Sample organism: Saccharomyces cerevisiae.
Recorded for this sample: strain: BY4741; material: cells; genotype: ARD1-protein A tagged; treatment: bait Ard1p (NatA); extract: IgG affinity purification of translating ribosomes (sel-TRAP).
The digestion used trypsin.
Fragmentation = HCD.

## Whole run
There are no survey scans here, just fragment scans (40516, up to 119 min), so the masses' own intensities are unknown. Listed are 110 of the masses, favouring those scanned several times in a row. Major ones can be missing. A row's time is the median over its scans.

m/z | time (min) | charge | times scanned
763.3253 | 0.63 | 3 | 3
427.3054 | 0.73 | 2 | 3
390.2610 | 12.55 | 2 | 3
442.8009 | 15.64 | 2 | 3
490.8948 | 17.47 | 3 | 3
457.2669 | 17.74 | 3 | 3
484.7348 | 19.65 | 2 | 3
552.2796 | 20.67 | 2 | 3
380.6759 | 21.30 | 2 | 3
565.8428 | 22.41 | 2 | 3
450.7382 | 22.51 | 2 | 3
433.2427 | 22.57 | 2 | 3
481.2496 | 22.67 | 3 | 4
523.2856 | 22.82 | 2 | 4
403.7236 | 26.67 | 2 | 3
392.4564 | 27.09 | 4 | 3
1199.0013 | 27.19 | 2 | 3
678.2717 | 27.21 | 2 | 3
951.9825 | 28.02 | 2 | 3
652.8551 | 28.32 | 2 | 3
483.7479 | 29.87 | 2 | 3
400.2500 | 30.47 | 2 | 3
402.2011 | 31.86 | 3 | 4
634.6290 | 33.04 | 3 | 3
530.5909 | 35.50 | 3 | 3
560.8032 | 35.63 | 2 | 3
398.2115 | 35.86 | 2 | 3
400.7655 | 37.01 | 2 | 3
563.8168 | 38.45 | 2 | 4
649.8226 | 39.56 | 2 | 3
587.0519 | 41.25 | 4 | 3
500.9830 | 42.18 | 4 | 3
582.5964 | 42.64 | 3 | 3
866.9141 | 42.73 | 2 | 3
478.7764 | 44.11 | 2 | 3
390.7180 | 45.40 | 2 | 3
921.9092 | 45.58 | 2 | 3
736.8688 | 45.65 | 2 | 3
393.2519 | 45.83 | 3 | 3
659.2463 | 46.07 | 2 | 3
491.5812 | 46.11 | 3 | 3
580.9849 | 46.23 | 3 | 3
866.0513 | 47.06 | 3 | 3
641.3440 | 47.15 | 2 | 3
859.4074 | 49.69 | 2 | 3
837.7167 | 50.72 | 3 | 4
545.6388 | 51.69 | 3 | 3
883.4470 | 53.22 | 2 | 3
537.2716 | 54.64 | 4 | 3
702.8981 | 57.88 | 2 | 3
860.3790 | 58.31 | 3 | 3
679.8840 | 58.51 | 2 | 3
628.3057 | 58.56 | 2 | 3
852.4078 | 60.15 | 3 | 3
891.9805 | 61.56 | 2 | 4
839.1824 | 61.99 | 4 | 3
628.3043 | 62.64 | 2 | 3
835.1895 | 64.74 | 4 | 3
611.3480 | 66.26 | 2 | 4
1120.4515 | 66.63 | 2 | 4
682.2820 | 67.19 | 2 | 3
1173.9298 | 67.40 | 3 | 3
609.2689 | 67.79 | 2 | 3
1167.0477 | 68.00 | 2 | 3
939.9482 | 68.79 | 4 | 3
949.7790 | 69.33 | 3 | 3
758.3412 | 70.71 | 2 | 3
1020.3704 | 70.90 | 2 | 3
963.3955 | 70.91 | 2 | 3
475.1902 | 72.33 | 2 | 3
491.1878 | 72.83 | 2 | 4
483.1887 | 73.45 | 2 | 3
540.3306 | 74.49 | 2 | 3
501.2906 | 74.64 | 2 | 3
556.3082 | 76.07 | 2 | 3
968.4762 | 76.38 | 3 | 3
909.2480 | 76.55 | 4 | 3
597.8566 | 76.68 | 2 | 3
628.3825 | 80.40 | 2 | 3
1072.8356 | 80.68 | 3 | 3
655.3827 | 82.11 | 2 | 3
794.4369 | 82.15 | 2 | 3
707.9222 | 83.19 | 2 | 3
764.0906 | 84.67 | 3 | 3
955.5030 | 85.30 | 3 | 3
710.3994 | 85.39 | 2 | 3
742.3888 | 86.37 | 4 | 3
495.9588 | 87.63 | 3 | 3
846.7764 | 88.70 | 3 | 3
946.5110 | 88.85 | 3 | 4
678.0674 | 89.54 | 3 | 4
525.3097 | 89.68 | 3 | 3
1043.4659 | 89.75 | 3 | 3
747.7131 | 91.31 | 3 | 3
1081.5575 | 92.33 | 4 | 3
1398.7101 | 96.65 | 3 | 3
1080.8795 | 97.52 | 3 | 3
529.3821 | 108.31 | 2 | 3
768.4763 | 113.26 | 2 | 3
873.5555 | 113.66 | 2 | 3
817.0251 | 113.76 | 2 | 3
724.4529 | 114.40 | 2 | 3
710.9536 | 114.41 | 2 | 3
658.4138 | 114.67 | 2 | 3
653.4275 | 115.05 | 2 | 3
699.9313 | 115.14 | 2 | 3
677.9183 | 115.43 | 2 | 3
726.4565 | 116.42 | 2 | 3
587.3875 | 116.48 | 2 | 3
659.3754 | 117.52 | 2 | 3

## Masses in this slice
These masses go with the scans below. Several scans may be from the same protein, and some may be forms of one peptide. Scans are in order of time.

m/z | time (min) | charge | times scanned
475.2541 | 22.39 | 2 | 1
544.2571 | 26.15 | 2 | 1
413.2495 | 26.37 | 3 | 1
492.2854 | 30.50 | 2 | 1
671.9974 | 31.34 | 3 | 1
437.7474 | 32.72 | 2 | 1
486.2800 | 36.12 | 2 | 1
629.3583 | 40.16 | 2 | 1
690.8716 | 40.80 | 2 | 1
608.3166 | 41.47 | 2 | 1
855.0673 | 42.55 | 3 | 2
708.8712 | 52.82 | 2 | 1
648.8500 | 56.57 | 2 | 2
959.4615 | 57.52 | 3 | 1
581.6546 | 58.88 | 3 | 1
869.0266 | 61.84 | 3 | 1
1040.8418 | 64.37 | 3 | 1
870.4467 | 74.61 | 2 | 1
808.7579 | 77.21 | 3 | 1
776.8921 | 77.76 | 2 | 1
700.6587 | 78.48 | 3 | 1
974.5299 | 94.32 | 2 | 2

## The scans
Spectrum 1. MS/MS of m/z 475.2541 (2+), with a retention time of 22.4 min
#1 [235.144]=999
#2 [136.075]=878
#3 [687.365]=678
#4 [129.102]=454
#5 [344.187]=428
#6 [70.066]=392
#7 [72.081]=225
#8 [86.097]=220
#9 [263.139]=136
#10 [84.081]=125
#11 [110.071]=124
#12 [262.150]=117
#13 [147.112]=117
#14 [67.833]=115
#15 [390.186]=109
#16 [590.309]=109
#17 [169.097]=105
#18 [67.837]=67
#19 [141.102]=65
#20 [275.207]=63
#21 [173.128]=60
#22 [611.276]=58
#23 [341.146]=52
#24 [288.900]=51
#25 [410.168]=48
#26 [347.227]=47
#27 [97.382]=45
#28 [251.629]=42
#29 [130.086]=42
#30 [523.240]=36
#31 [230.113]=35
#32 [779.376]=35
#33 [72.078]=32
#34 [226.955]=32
Peptide call: YVPDQSLK - 0.95
Protein: GTPase-activating protein BEM2/IPL2 (BEM2, P39960)
Peak assignments:
147.112: y1
347.227: y3
590.309: y5
687.365: y6
344.187: y6^2
263.139: b2
129.102: y1-H2O
130.086: y1-NH3
235.144: a2
341.146: int PDQ
70.066: imm P
72.081: imm V
84.081: imm K-NH3
86.097: imm L/I
136.075: imm Y

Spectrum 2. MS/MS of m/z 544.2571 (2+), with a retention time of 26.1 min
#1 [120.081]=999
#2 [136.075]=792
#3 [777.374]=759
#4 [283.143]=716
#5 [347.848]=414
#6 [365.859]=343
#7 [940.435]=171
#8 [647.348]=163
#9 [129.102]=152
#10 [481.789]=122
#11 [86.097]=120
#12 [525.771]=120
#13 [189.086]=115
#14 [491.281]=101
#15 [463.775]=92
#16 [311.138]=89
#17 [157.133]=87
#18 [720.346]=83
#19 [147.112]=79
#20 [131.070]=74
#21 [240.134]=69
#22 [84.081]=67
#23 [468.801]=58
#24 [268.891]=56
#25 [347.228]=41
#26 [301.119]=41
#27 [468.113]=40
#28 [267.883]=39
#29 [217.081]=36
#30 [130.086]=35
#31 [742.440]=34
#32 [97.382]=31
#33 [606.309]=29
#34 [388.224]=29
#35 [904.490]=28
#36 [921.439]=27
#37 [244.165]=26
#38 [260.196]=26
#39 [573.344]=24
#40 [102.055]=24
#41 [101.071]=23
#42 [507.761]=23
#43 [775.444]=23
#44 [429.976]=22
Peptide call: FYGNDGSSLK - 0.99
Protein: GTPase-activating protein BEM2/IPL2 (BEM2, P39960)
Peak assignments:
147.112: y1
260.196: y2
347.228: y3
491.281: y5
606.309: y6
720.346: y7
777.374: y8
940.435: y9
311.138: b2
129.102: y1-H2O
130.086: y1-NH3
283.143: a2
84.081: imm K-NH3
86.097: imm L/I
120.081: imm F
136.075: imm Y

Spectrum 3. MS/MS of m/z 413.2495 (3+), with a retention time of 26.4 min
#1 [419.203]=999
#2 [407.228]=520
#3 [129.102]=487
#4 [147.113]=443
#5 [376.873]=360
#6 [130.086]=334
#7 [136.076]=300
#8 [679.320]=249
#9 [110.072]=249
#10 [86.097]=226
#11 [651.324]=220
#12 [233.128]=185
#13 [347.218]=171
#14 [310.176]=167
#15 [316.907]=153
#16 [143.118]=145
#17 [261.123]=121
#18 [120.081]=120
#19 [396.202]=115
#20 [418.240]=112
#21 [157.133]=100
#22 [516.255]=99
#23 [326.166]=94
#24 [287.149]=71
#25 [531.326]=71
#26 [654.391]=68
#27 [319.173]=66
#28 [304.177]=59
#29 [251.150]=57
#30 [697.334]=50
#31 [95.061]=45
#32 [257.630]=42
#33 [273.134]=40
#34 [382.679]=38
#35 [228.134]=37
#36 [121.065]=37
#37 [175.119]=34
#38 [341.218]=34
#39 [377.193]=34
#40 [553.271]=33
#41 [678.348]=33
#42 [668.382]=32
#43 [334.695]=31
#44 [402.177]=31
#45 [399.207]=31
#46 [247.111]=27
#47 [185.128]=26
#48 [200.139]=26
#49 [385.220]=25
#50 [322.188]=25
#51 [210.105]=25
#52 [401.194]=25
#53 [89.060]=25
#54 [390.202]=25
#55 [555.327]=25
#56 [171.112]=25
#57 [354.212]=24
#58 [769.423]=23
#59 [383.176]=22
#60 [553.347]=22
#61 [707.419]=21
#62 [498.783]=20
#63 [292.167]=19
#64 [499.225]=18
Peptide call: KLNLTHLVGSR - 0.90
Protein: Ribosome biogenesis protein ENP2 (ENP2, P48234)
Peak assignments:
175.119: y1
319.173: y3
418.240: y4
531.326: y5
668.382: y6
334.695: y6^2
385.220: y7^2
498.783: y9^2
555.327: y10^2
707.419: b6
354.212: b6^2
86.097: imm L/I
110.072: imm H

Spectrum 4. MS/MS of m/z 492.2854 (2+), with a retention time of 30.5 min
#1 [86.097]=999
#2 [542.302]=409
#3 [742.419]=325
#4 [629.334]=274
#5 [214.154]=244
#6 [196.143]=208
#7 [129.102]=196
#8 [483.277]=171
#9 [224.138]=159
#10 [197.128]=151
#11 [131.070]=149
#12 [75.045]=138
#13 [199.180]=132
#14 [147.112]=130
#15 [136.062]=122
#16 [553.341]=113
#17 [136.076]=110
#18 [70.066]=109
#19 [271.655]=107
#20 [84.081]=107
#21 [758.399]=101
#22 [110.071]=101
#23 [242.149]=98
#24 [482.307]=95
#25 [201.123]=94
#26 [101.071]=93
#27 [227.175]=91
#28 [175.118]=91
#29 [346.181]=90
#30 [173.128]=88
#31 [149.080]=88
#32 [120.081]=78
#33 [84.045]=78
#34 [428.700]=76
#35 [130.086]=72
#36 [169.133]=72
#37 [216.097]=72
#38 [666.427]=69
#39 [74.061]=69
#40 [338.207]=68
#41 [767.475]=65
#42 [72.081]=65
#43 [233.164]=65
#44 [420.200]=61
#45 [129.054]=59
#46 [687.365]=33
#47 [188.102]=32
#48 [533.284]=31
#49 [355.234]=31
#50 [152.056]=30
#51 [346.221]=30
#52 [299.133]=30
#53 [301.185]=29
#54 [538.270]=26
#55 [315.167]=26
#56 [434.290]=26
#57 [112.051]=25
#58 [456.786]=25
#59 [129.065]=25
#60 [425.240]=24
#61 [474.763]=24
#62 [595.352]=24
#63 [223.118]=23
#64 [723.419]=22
Peptide call: QLLSPVGNR - 0.99
Protein: Periodic tryptophan protein 2 (PWP2, P25635)
Peak assignments:
175.118: y1
346.181: y3
542.302: y5
271.655: y5^2
629.334: y6
315.167: y6^2
742.419: y7
242.149: b2
355.234: b3
224.138: b2-H2O
338.207: b3-NH3
425.240: b4-NH3
101.071: a1
214.154: a2
483.277: precursor-H2O^2
169.133: int PV-CO
173.128: int LS-CO
197.128: int PV
199.180: int LL-CO
201.123: int LS
227.175: int LL
70.066: imm P
72.081: imm V
84.045: imm Q-NH3
86.097: imm L/I

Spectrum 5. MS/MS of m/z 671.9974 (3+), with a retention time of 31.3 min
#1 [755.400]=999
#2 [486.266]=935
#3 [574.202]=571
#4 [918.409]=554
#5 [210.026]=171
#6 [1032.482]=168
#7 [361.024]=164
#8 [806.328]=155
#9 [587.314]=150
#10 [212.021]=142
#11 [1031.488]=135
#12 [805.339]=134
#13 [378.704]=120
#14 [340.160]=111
Peptide call: FSQHSSMLINNPATPNQK - 0.90
Protein: GTPase-activating protein BEM2/IPL2 (BEM2, P39960)
Peak assignments:
486.266: y4
587.314: y5
755.400: y7
805.339: b7
918.409: b8
1031.488: b9
340.160: int PNQ
1032.482: b9 M+1

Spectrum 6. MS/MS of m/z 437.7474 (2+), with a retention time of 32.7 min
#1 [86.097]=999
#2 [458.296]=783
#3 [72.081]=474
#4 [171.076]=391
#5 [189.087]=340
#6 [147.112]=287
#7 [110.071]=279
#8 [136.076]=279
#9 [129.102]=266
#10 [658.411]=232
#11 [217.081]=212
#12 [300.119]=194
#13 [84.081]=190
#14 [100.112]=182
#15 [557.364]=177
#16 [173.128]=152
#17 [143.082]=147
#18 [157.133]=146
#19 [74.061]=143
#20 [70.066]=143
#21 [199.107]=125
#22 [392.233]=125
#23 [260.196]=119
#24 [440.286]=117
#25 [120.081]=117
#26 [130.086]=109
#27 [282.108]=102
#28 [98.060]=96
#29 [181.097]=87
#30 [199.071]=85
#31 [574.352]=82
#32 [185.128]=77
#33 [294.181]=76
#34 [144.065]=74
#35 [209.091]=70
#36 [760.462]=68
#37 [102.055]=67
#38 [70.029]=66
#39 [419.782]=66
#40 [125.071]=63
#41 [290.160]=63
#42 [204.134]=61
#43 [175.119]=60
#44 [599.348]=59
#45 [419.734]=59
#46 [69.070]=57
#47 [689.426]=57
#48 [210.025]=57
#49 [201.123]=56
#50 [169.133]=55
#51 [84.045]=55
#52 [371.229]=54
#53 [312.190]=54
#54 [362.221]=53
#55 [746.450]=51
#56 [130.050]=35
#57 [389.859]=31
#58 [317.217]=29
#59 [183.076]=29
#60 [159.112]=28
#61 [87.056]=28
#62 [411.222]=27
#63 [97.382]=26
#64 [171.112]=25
Peptide call: TSEPSIIK - 0.95
Protein: Ribosome biogenesis protein ENP2 (ENP2, P48234)
Peak assignments:
147.112: y1
260.196: y2
557.364: y5
189.087: b2
129.102: y1-H2O
130.086: y1-NH3
171.076: b2-H2O
300.119: b3-H2O
74.061: a1
70.066: imm P
84.045: imm E-H2O
84.081: imm K-NH3
86.097: imm L/I
102.055: imm E

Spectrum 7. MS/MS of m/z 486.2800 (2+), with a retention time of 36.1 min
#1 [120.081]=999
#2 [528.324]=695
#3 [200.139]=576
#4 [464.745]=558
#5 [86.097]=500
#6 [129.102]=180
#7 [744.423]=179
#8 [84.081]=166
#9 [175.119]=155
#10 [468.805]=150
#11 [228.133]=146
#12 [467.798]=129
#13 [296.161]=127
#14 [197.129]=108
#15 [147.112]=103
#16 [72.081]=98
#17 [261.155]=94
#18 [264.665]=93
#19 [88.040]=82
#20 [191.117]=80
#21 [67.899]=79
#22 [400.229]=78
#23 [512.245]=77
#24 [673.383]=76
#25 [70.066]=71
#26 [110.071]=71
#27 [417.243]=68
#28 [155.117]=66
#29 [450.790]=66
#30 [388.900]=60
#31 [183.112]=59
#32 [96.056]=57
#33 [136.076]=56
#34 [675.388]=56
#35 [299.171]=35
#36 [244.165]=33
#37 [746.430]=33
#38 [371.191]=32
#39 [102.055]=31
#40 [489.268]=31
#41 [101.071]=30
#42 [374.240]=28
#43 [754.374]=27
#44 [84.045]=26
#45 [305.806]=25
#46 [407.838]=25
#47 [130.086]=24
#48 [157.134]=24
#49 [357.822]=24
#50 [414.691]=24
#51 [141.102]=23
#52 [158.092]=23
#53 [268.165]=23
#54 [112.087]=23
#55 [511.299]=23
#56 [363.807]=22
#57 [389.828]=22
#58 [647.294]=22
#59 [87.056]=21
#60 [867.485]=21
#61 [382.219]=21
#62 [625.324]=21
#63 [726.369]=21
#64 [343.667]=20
Peptide call: NIAAIDLNK - 0.99
Protein: Periodic tryptophan protein 2 (PWP2, P25635)
Peak assignments:
147.112: y1
261.155: y2
374.240: y3
489.268: y4
673.383: y6
744.423: y7
228.133: b2
299.171: b3
129.102: y1-H2O
130.086: y1-NH3
87.056: a1
200.139: a2
371.191: int AAID
84.081: imm K-NH3
86.097: imm L/I
88.040: imm D

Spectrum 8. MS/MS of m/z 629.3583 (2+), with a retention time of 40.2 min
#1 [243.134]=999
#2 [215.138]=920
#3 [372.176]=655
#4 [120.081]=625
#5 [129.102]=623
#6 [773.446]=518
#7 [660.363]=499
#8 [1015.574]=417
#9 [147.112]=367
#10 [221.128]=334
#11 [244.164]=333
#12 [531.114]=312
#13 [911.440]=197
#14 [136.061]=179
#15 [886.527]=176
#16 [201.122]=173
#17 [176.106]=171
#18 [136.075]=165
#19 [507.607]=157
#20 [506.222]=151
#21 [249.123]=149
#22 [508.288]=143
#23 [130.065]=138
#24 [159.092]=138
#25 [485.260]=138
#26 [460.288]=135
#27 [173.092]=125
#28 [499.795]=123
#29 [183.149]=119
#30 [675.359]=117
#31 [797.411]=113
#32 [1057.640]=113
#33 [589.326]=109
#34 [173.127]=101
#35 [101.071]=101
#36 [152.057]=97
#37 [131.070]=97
Peptide call: LEEIIAEGQKK - 0.99
Protein: Large ribosomal subunit protein P2B (RPP2B, P02400)
Peak assignments:
147.112: y1
460.288: y4
589.326: y5
660.363: y6
773.446: y7
886.527: y8
1015.574: y9
508.288: y9^2
243.134: b2
372.176: b3
485.260: b4
129.102: y1-H2O
215.138: a2
101.071: imm Q

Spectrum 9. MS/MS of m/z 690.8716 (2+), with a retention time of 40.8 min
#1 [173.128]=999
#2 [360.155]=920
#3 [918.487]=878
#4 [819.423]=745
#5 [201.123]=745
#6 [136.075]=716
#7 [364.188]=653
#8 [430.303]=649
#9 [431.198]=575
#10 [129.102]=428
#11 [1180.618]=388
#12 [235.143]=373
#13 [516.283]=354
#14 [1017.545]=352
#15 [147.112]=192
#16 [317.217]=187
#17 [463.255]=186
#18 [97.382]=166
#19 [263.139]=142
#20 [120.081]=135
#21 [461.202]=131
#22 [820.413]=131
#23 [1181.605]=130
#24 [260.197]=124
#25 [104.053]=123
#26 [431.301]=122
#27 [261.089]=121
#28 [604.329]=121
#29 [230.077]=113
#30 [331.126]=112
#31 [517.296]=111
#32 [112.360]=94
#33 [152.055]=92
Peptide call: SIYVVSQSLQEK - 0.99
Protein: Vacuolar protein sorting-associated protein 17 (VPS17, P32913)
Peak assignments:
147.112: y1
517.296: y4
604.329: y5
819.423: y7
918.487: y8
1017.545: y9
1180.618: y10
201.123: b2
364.188: b3
463.255: b4
129.102: y1-H2O
173.128: a2
235.143: int YV-CO
263.139: int YV
136.075: imm Y

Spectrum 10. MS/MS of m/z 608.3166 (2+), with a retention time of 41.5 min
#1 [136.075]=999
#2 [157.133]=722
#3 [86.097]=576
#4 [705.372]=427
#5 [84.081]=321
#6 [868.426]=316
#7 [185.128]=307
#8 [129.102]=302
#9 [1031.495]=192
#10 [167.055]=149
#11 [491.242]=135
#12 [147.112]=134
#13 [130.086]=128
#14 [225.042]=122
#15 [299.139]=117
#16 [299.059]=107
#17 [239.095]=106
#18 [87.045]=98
Peptide call: ALYYTLTQDK - 0.99
Protein: Translation machinery-associated protein 64 (TMA64, Q04600)
Peak assignments:
147.112: y1
491.242: y4
705.372: y6
868.426: y7
1031.495: y8
185.128: b2
129.102: y1-H2O
130.086: y1-NH3
157.133: a2
84.081: imm K-NH3
86.097: imm L/I
136.075: imm Y

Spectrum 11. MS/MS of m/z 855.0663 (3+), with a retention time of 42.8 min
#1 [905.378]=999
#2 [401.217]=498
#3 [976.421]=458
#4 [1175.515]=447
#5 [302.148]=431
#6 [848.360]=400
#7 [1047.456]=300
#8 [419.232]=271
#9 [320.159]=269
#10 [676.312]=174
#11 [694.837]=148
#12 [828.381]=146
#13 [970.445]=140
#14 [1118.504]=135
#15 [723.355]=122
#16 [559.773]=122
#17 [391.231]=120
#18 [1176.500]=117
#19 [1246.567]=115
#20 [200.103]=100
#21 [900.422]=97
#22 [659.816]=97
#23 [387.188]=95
Peptide call: FATVPTGGASSAAAGAAGAAAGGDAAEEEK - 0.90
Protein: Large ribosomal subunit protein P2B (RPP2B, P02400)
Peak assignments:
676.312: y6
848.360: y8
905.378: y9
976.421: y10
1047.456: y11
1118.504: y12
1175.515: y13
1246.567: y14
320.159: b3
419.232: b4
387.188: y3-H2O
302.148: b3-H2O
401.217: b4-H2O
391.231: a4
200.103: int AAG

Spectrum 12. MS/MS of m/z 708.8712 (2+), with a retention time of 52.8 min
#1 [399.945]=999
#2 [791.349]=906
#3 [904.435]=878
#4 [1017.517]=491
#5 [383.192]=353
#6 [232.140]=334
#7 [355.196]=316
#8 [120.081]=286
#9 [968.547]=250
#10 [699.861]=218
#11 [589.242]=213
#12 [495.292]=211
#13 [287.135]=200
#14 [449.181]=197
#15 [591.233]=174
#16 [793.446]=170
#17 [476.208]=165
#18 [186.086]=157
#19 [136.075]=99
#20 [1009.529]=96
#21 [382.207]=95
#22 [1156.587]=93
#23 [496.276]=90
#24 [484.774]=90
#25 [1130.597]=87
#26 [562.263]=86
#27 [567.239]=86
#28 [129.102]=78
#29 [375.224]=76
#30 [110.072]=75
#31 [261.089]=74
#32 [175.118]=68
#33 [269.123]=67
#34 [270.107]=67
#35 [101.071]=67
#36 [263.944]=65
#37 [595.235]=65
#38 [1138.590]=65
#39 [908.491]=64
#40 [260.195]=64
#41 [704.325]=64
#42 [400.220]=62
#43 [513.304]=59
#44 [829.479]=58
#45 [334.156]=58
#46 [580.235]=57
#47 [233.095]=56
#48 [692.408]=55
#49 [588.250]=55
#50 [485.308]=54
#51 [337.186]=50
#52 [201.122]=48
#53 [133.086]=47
Peptide call: QGTLLISIDEDGR - 0.99
Protein: Periodic tryptophan protein 2 (PWP2, P25635)
Peak assignments:
175.118: y1
232.140: y2
476.208: y4
591.233: y5
704.325: y6
791.349: y7
904.435: y8
1017.517: y9
1130.597: y10
186.086: b2
287.135: b3
400.220: b4
513.304: b5
269.123: b3-H2O
270.107: b3-NH3
382.207: b4-H2O
383.192: b4-NH3
495.292: b5-H2O
496.276: b5-NH3
101.071: a1
485.308: a5
699.861: precursor-H2O^2
201.122: int IS

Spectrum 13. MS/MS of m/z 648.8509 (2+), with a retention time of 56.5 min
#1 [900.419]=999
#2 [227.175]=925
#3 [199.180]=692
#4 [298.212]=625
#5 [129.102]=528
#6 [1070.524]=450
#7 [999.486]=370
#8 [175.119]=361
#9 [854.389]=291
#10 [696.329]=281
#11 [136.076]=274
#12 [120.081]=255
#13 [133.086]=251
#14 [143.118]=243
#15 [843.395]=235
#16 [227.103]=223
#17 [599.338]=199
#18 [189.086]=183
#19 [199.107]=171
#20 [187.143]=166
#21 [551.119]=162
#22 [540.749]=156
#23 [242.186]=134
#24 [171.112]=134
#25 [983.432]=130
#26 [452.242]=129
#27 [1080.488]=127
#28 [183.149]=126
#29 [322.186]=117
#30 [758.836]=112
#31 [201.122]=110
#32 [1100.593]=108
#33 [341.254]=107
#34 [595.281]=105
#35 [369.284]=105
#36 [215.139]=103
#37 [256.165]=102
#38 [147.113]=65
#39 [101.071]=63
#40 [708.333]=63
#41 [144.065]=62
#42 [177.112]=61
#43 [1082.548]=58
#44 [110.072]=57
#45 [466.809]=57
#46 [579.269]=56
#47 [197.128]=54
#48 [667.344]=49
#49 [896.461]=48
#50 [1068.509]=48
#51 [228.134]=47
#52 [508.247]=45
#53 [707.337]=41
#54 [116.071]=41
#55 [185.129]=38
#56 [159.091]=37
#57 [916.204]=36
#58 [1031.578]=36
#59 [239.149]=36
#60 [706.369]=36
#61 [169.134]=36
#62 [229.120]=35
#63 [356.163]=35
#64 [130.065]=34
Peptide call: LLAVGFTSGEFR - 0.99
Protein: Periodic tryptophan protein 2 (PWP2, P25635)
Peak assignments:
175.119: y1
322.186: y2
508.247: y4
595.281: y5
696.329: y6
843.395: y7
900.419: y8
999.486: y9
1070.524: y10
227.175: b2
298.212: b3
199.180: a2
143.118: int AV-CO
171.112: int AV
185.129: int LA
189.086: int TS
228.134: int AVG
120.081: imm F

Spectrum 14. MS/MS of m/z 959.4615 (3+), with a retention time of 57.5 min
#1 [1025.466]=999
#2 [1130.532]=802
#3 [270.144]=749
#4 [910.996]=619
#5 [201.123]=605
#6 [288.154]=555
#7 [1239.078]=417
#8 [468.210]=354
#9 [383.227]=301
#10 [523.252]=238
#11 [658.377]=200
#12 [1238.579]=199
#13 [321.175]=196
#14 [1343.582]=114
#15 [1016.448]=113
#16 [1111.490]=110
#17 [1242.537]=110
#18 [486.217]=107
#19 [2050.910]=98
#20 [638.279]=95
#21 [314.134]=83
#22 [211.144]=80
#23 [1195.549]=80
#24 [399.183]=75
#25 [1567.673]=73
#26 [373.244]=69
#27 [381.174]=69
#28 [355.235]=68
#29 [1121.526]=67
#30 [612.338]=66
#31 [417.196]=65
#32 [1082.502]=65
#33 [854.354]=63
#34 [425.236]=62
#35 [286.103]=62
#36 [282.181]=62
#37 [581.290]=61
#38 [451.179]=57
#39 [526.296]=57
Peptide call: SLSISEPIPIASNSHTMGSLTDDAMSSK - 0.90
Protein: GTPase-activating protein BEM2/IPL2 (BEM2, P39960)
Peak assignments:
321.175: y3
523.252: y5
638.279: y6
854.354: y8
1111.490: y11
1242.537: y12
1343.582: y13
1567.673: y15
1025.466: y20^2
1130.532: y22^2
1238.579: y24^2
201.123: b2
288.154: b3
1016.448: y20-H2O^2
1121.526: y22-H2O^2
270.144: b3-H2O
383.227: b4-H2O
211.144: int PI
282.181: int PIA
314.134: int SEP
417.196: int SISE
1239.078: y24^2 M+1

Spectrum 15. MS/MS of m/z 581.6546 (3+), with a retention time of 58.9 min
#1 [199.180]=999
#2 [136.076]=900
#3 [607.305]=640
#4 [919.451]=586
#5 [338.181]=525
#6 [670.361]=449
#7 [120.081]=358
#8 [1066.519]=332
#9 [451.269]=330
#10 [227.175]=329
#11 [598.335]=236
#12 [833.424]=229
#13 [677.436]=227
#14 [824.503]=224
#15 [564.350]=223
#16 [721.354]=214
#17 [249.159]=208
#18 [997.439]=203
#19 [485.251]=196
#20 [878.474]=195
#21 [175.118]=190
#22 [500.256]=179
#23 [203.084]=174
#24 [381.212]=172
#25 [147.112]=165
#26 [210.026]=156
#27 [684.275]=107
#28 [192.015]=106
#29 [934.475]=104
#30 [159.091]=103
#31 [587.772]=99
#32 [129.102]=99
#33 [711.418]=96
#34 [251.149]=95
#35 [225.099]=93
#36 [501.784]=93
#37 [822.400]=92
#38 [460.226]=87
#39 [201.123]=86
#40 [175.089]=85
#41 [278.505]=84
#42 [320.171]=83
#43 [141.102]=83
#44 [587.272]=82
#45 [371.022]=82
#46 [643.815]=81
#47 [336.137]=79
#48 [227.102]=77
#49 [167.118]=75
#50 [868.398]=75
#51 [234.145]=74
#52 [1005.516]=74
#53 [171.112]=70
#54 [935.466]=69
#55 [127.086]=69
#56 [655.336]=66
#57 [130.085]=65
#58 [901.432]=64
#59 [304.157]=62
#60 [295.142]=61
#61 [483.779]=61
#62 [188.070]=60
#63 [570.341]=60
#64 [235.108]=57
Peptide call: LLISHLFPTNPEFSK - 0.99
Protein: GTPase-activating protein BEM2/IPL2 (BEM2, P39960)
Peak assignments:
147.112: y1
234.145: y2
381.212: y3
607.305: y5
304.157: y5^2
721.354: y6
822.400: y7
919.451: y8
460.226: y8^2
1066.519: y9
227.175: b2
564.350: b5
677.436: b6
824.503: b7
129.102: y1-H2O
130.085: y1-NH3
901.432: y8-H2O
199.180: a2
201.123: int IS
225.099: int SH
227.102: int PE
235.108: int FS
251.149: int HL
320.171: int ISH-H2O
338.181: int ISH
451.269: int LISH
485.251: int SHLF
120.081: imm F

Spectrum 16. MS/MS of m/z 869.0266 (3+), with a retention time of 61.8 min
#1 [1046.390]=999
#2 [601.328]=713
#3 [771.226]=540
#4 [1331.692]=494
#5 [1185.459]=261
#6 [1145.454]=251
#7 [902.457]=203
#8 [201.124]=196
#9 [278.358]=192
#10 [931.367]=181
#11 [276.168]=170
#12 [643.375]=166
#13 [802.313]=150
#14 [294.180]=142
Peptide call: FKEMFEDEEFQVDEDDYDFK - 0.90
Protein: Ribosome biogenesis protein ENP2 (ENP2, P48234)
Peak assignments:
294.180: y2
802.313: y6
931.367: y7
1046.390: y8
1145.454: y9
276.168: b2
1185.459: b9

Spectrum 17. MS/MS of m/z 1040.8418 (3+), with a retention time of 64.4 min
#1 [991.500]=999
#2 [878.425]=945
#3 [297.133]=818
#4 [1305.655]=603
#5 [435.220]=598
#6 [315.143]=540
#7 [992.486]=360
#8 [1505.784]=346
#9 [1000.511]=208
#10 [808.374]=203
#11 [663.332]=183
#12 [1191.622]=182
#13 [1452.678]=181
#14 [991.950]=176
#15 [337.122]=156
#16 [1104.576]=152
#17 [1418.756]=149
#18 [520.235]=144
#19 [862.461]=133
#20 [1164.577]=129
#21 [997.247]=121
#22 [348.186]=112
Peptide call: RPFSIGGFNTSSSNYSLNSILSQEVSSNK - 0.90
Protein: GTPase-activating protein BEM2/IPL2 (BEM2, P39960)
Peak assignments:
348.186: y3
435.220: y4
663.332: y6
878.425: y8
991.500: y9
1104.576: y10
1191.622: y11
1305.655: y12
1418.756: y13
1505.784: y14
862.461: b8
1164.577: b11
1452.678: b14
808.374: b15^2

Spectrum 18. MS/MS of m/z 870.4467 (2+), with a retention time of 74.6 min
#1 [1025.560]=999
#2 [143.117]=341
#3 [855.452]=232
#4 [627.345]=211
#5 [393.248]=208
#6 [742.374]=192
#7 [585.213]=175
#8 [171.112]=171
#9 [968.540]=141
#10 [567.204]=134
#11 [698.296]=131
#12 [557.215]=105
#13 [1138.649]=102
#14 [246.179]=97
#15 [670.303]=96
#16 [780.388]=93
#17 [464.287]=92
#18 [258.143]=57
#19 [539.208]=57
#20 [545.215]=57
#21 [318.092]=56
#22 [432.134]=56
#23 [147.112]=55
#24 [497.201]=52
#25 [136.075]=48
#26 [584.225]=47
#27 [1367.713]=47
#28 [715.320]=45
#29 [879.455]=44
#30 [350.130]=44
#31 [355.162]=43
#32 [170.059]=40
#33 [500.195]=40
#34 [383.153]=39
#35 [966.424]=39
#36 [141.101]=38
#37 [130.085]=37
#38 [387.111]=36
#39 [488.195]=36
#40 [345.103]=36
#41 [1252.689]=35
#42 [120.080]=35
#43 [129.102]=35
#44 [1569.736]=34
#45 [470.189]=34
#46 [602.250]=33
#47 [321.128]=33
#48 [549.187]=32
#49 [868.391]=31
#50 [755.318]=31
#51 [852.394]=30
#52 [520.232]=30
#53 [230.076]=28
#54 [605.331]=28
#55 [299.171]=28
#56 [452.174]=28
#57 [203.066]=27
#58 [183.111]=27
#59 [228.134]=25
Peptide call: GLSDDNIGLLDYAFVK - 0.99
Protein: GTPase-activating protein BEM2/IPL2 (BEM2, P39960)
Peak assignments:
147.112: y1
246.179: y2
393.248: y3
464.287: y4
627.345: y5
742.374: y6
855.452: y7
968.540: y8
1025.560: y9
1138.649: y10
1252.689: y11
1367.713: y12
171.112: b2
258.143: b3
488.195: b5
715.320: b7
129.102: y1-H2O
130.085: y1-NH3
355.162: b4-H2O
470.189: b5-H2O
584.225: b6-H2O
585.213: b6-NH3
698.296: b7-NH3
755.318: b8-NH3
868.391: b9-NH3
143.117: a2
203.066: int SD
228.134: int NI
230.076: int DN
318.092: int SDD
345.103: int DDN
350.130: int DYA
432.134: int SDDN
497.201: int DYAF
120.080: imm F
136.075: imm Y

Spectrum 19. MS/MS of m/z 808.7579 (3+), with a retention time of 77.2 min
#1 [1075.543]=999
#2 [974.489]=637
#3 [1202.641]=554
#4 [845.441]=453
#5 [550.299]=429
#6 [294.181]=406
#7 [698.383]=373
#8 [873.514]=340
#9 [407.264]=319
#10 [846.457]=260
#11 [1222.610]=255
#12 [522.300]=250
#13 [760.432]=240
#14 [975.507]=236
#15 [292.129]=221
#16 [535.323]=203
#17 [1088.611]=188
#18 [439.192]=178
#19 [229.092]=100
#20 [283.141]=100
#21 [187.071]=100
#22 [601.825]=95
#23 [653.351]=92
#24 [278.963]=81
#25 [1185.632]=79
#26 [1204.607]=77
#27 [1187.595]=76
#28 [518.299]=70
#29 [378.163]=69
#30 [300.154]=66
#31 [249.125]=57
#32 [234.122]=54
Peptide call: GEILHPLLTNNFTEFYQIFK - 0.99
Protein: Translation machinery-associated protein 64 (TMA64, Q04600)
Peak assignments:
294.181: y2
407.264: y3
535.323: y4
698.383: y5
845.441: y6
974.489: y7
1075.543: y8
1222.610: y9
187.071: b2
300.154: b3
550.299: b5
760.432: b7
873.514: b8
1088.611: b10
1202.641: b11
601.825: b11^2
518.299: y4-NH3
1204.607: y9-H2O
1185.632: b11-NH3
522.300: a5
229.092: int NN
292.129: int YQ
378.163: int FTE
439.192: int FYQ

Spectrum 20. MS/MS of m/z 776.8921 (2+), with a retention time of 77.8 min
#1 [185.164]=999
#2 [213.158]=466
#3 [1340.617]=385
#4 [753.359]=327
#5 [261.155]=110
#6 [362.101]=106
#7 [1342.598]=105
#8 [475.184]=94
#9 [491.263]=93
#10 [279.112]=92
Peptide call: VIMDDLLFDMVNK - 0.90
Protein: Translation machinery-associated protein 64 (TMA64, Q04600)
Peak assignments:
261.155: y2
491.263: y4
753.359: y6
1340.617: y11
213.158: b2
185.164: a2
362.101: int MDD
475.184: int IMDD

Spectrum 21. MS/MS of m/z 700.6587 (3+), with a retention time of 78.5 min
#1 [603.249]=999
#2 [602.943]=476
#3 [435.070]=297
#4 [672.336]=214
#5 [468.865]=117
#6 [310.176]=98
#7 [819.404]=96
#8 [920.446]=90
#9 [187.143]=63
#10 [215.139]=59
Peptide call: LTMDNDIFTETFFNTYK - 0.90
Protein: GTPase-activating protein BEM2/IPL2 (BEM2, P39960)
Peak assignments:
310.176: y2
672.336: y5
819.404: y6
920.446: y7
215.139: b2
187.143: a2

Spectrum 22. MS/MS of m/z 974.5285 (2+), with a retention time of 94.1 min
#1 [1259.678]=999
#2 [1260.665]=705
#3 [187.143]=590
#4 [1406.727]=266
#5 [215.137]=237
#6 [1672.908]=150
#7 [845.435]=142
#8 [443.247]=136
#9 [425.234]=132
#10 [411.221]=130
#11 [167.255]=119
Peptide call: TILDVFPGFLLDEPMLK - 0.90
Protein: GTPase-activating protein BEM2/IPL2 (BEM2, P39960)
Peak assignments:
845.435: y7
1406.727: y12
215.137: b2
443.247: b4
425.234: b4-H2O
187.143: a2

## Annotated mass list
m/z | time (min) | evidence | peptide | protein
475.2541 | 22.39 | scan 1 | YVPDQSLK | BEM2
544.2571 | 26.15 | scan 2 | FYGNDGSSLK | BEM2
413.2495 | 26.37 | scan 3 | KLNLTHLVGSR | ENP2
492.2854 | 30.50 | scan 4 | QLLSPVGNR | PWP2
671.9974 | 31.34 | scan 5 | FSQHSSMLINNPATPNQK | BEM2
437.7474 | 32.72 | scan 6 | TSEPSIIK | ENP2
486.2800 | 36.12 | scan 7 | NIAAIDLNK | PWP2
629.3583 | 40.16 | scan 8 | LEEIIAEGQKK | RPP2B
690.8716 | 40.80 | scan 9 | SIYVVSQSLQEK | VPS17
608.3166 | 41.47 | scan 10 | ALYYTLTQDK | TMA64
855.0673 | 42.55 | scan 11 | FATVPTGGASSAAAGAAGAAAGGDAAEEEK | RPP2B
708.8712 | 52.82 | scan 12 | QGTLLISIDEDGR | PWP2
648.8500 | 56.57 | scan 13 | LLAVGFTSGEFR | PWP2
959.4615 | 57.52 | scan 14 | SLSISEPIPIASNSHTMGSLTDDAMSSK | BEM2
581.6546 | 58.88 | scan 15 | LLISHLFPTNPEFSK | BEM2
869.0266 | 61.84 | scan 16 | FKEMFEDEEFQVDEDDYDFK | ENP2
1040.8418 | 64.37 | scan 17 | RPFSIGGFNTSSSNYSLNSILSQEVSSNK | BEM2
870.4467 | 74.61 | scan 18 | GLSDDNIGLLDYAFVK | BEM2
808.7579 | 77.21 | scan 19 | GEILHPLLTNNFTEFYQIFK | TMA64
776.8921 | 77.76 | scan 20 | VIMDDLLFDMVNK | TMA64
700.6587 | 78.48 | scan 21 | LTMDNDIFTETFFNTYK | BEM2
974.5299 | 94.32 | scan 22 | TILDVFPGFLLDEPMLK | BEM2

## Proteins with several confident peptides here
- Scans 1, 2, 5, 14, 15, 17, 18, 21 and 22: 9 peptides of GTPase-activating protein BEM2/IPL2 (BEM2, P39960). These scans cover residues 276-285, 512-528, 650-664, 714-721, 922-949, 1025-1042, 1126-1158 and 1840-1868 of its 2167 residues.
- Scans 3, 6 and 16: 3 peptides of Ribosome biogenesis protein ENP2 (ENP2, P48234). These scans cover residues 259-266, 385-395 and 482-501 of its 707 residues.
- Scans 4, 7, 12 and 13: 4 peptides of Periodic tryptophan protein 2 (PWP2, P25635). These scans cover residues 28-36, 57-78 and 274-285 of its 923 residues.
- Scans 8 and 11: 2 peptides of Large ribosomal subunit protein P2B (RPP2B, P02400). These scans cover residues 52-92 of its 110 residues.
- Scans 10, 19 and 20: 3 peptides of Translation machinery-associated protein 64 (TMA64, Q04600). These scans cover residues 246-255, 412-424 and 438-457 of its 565 residues.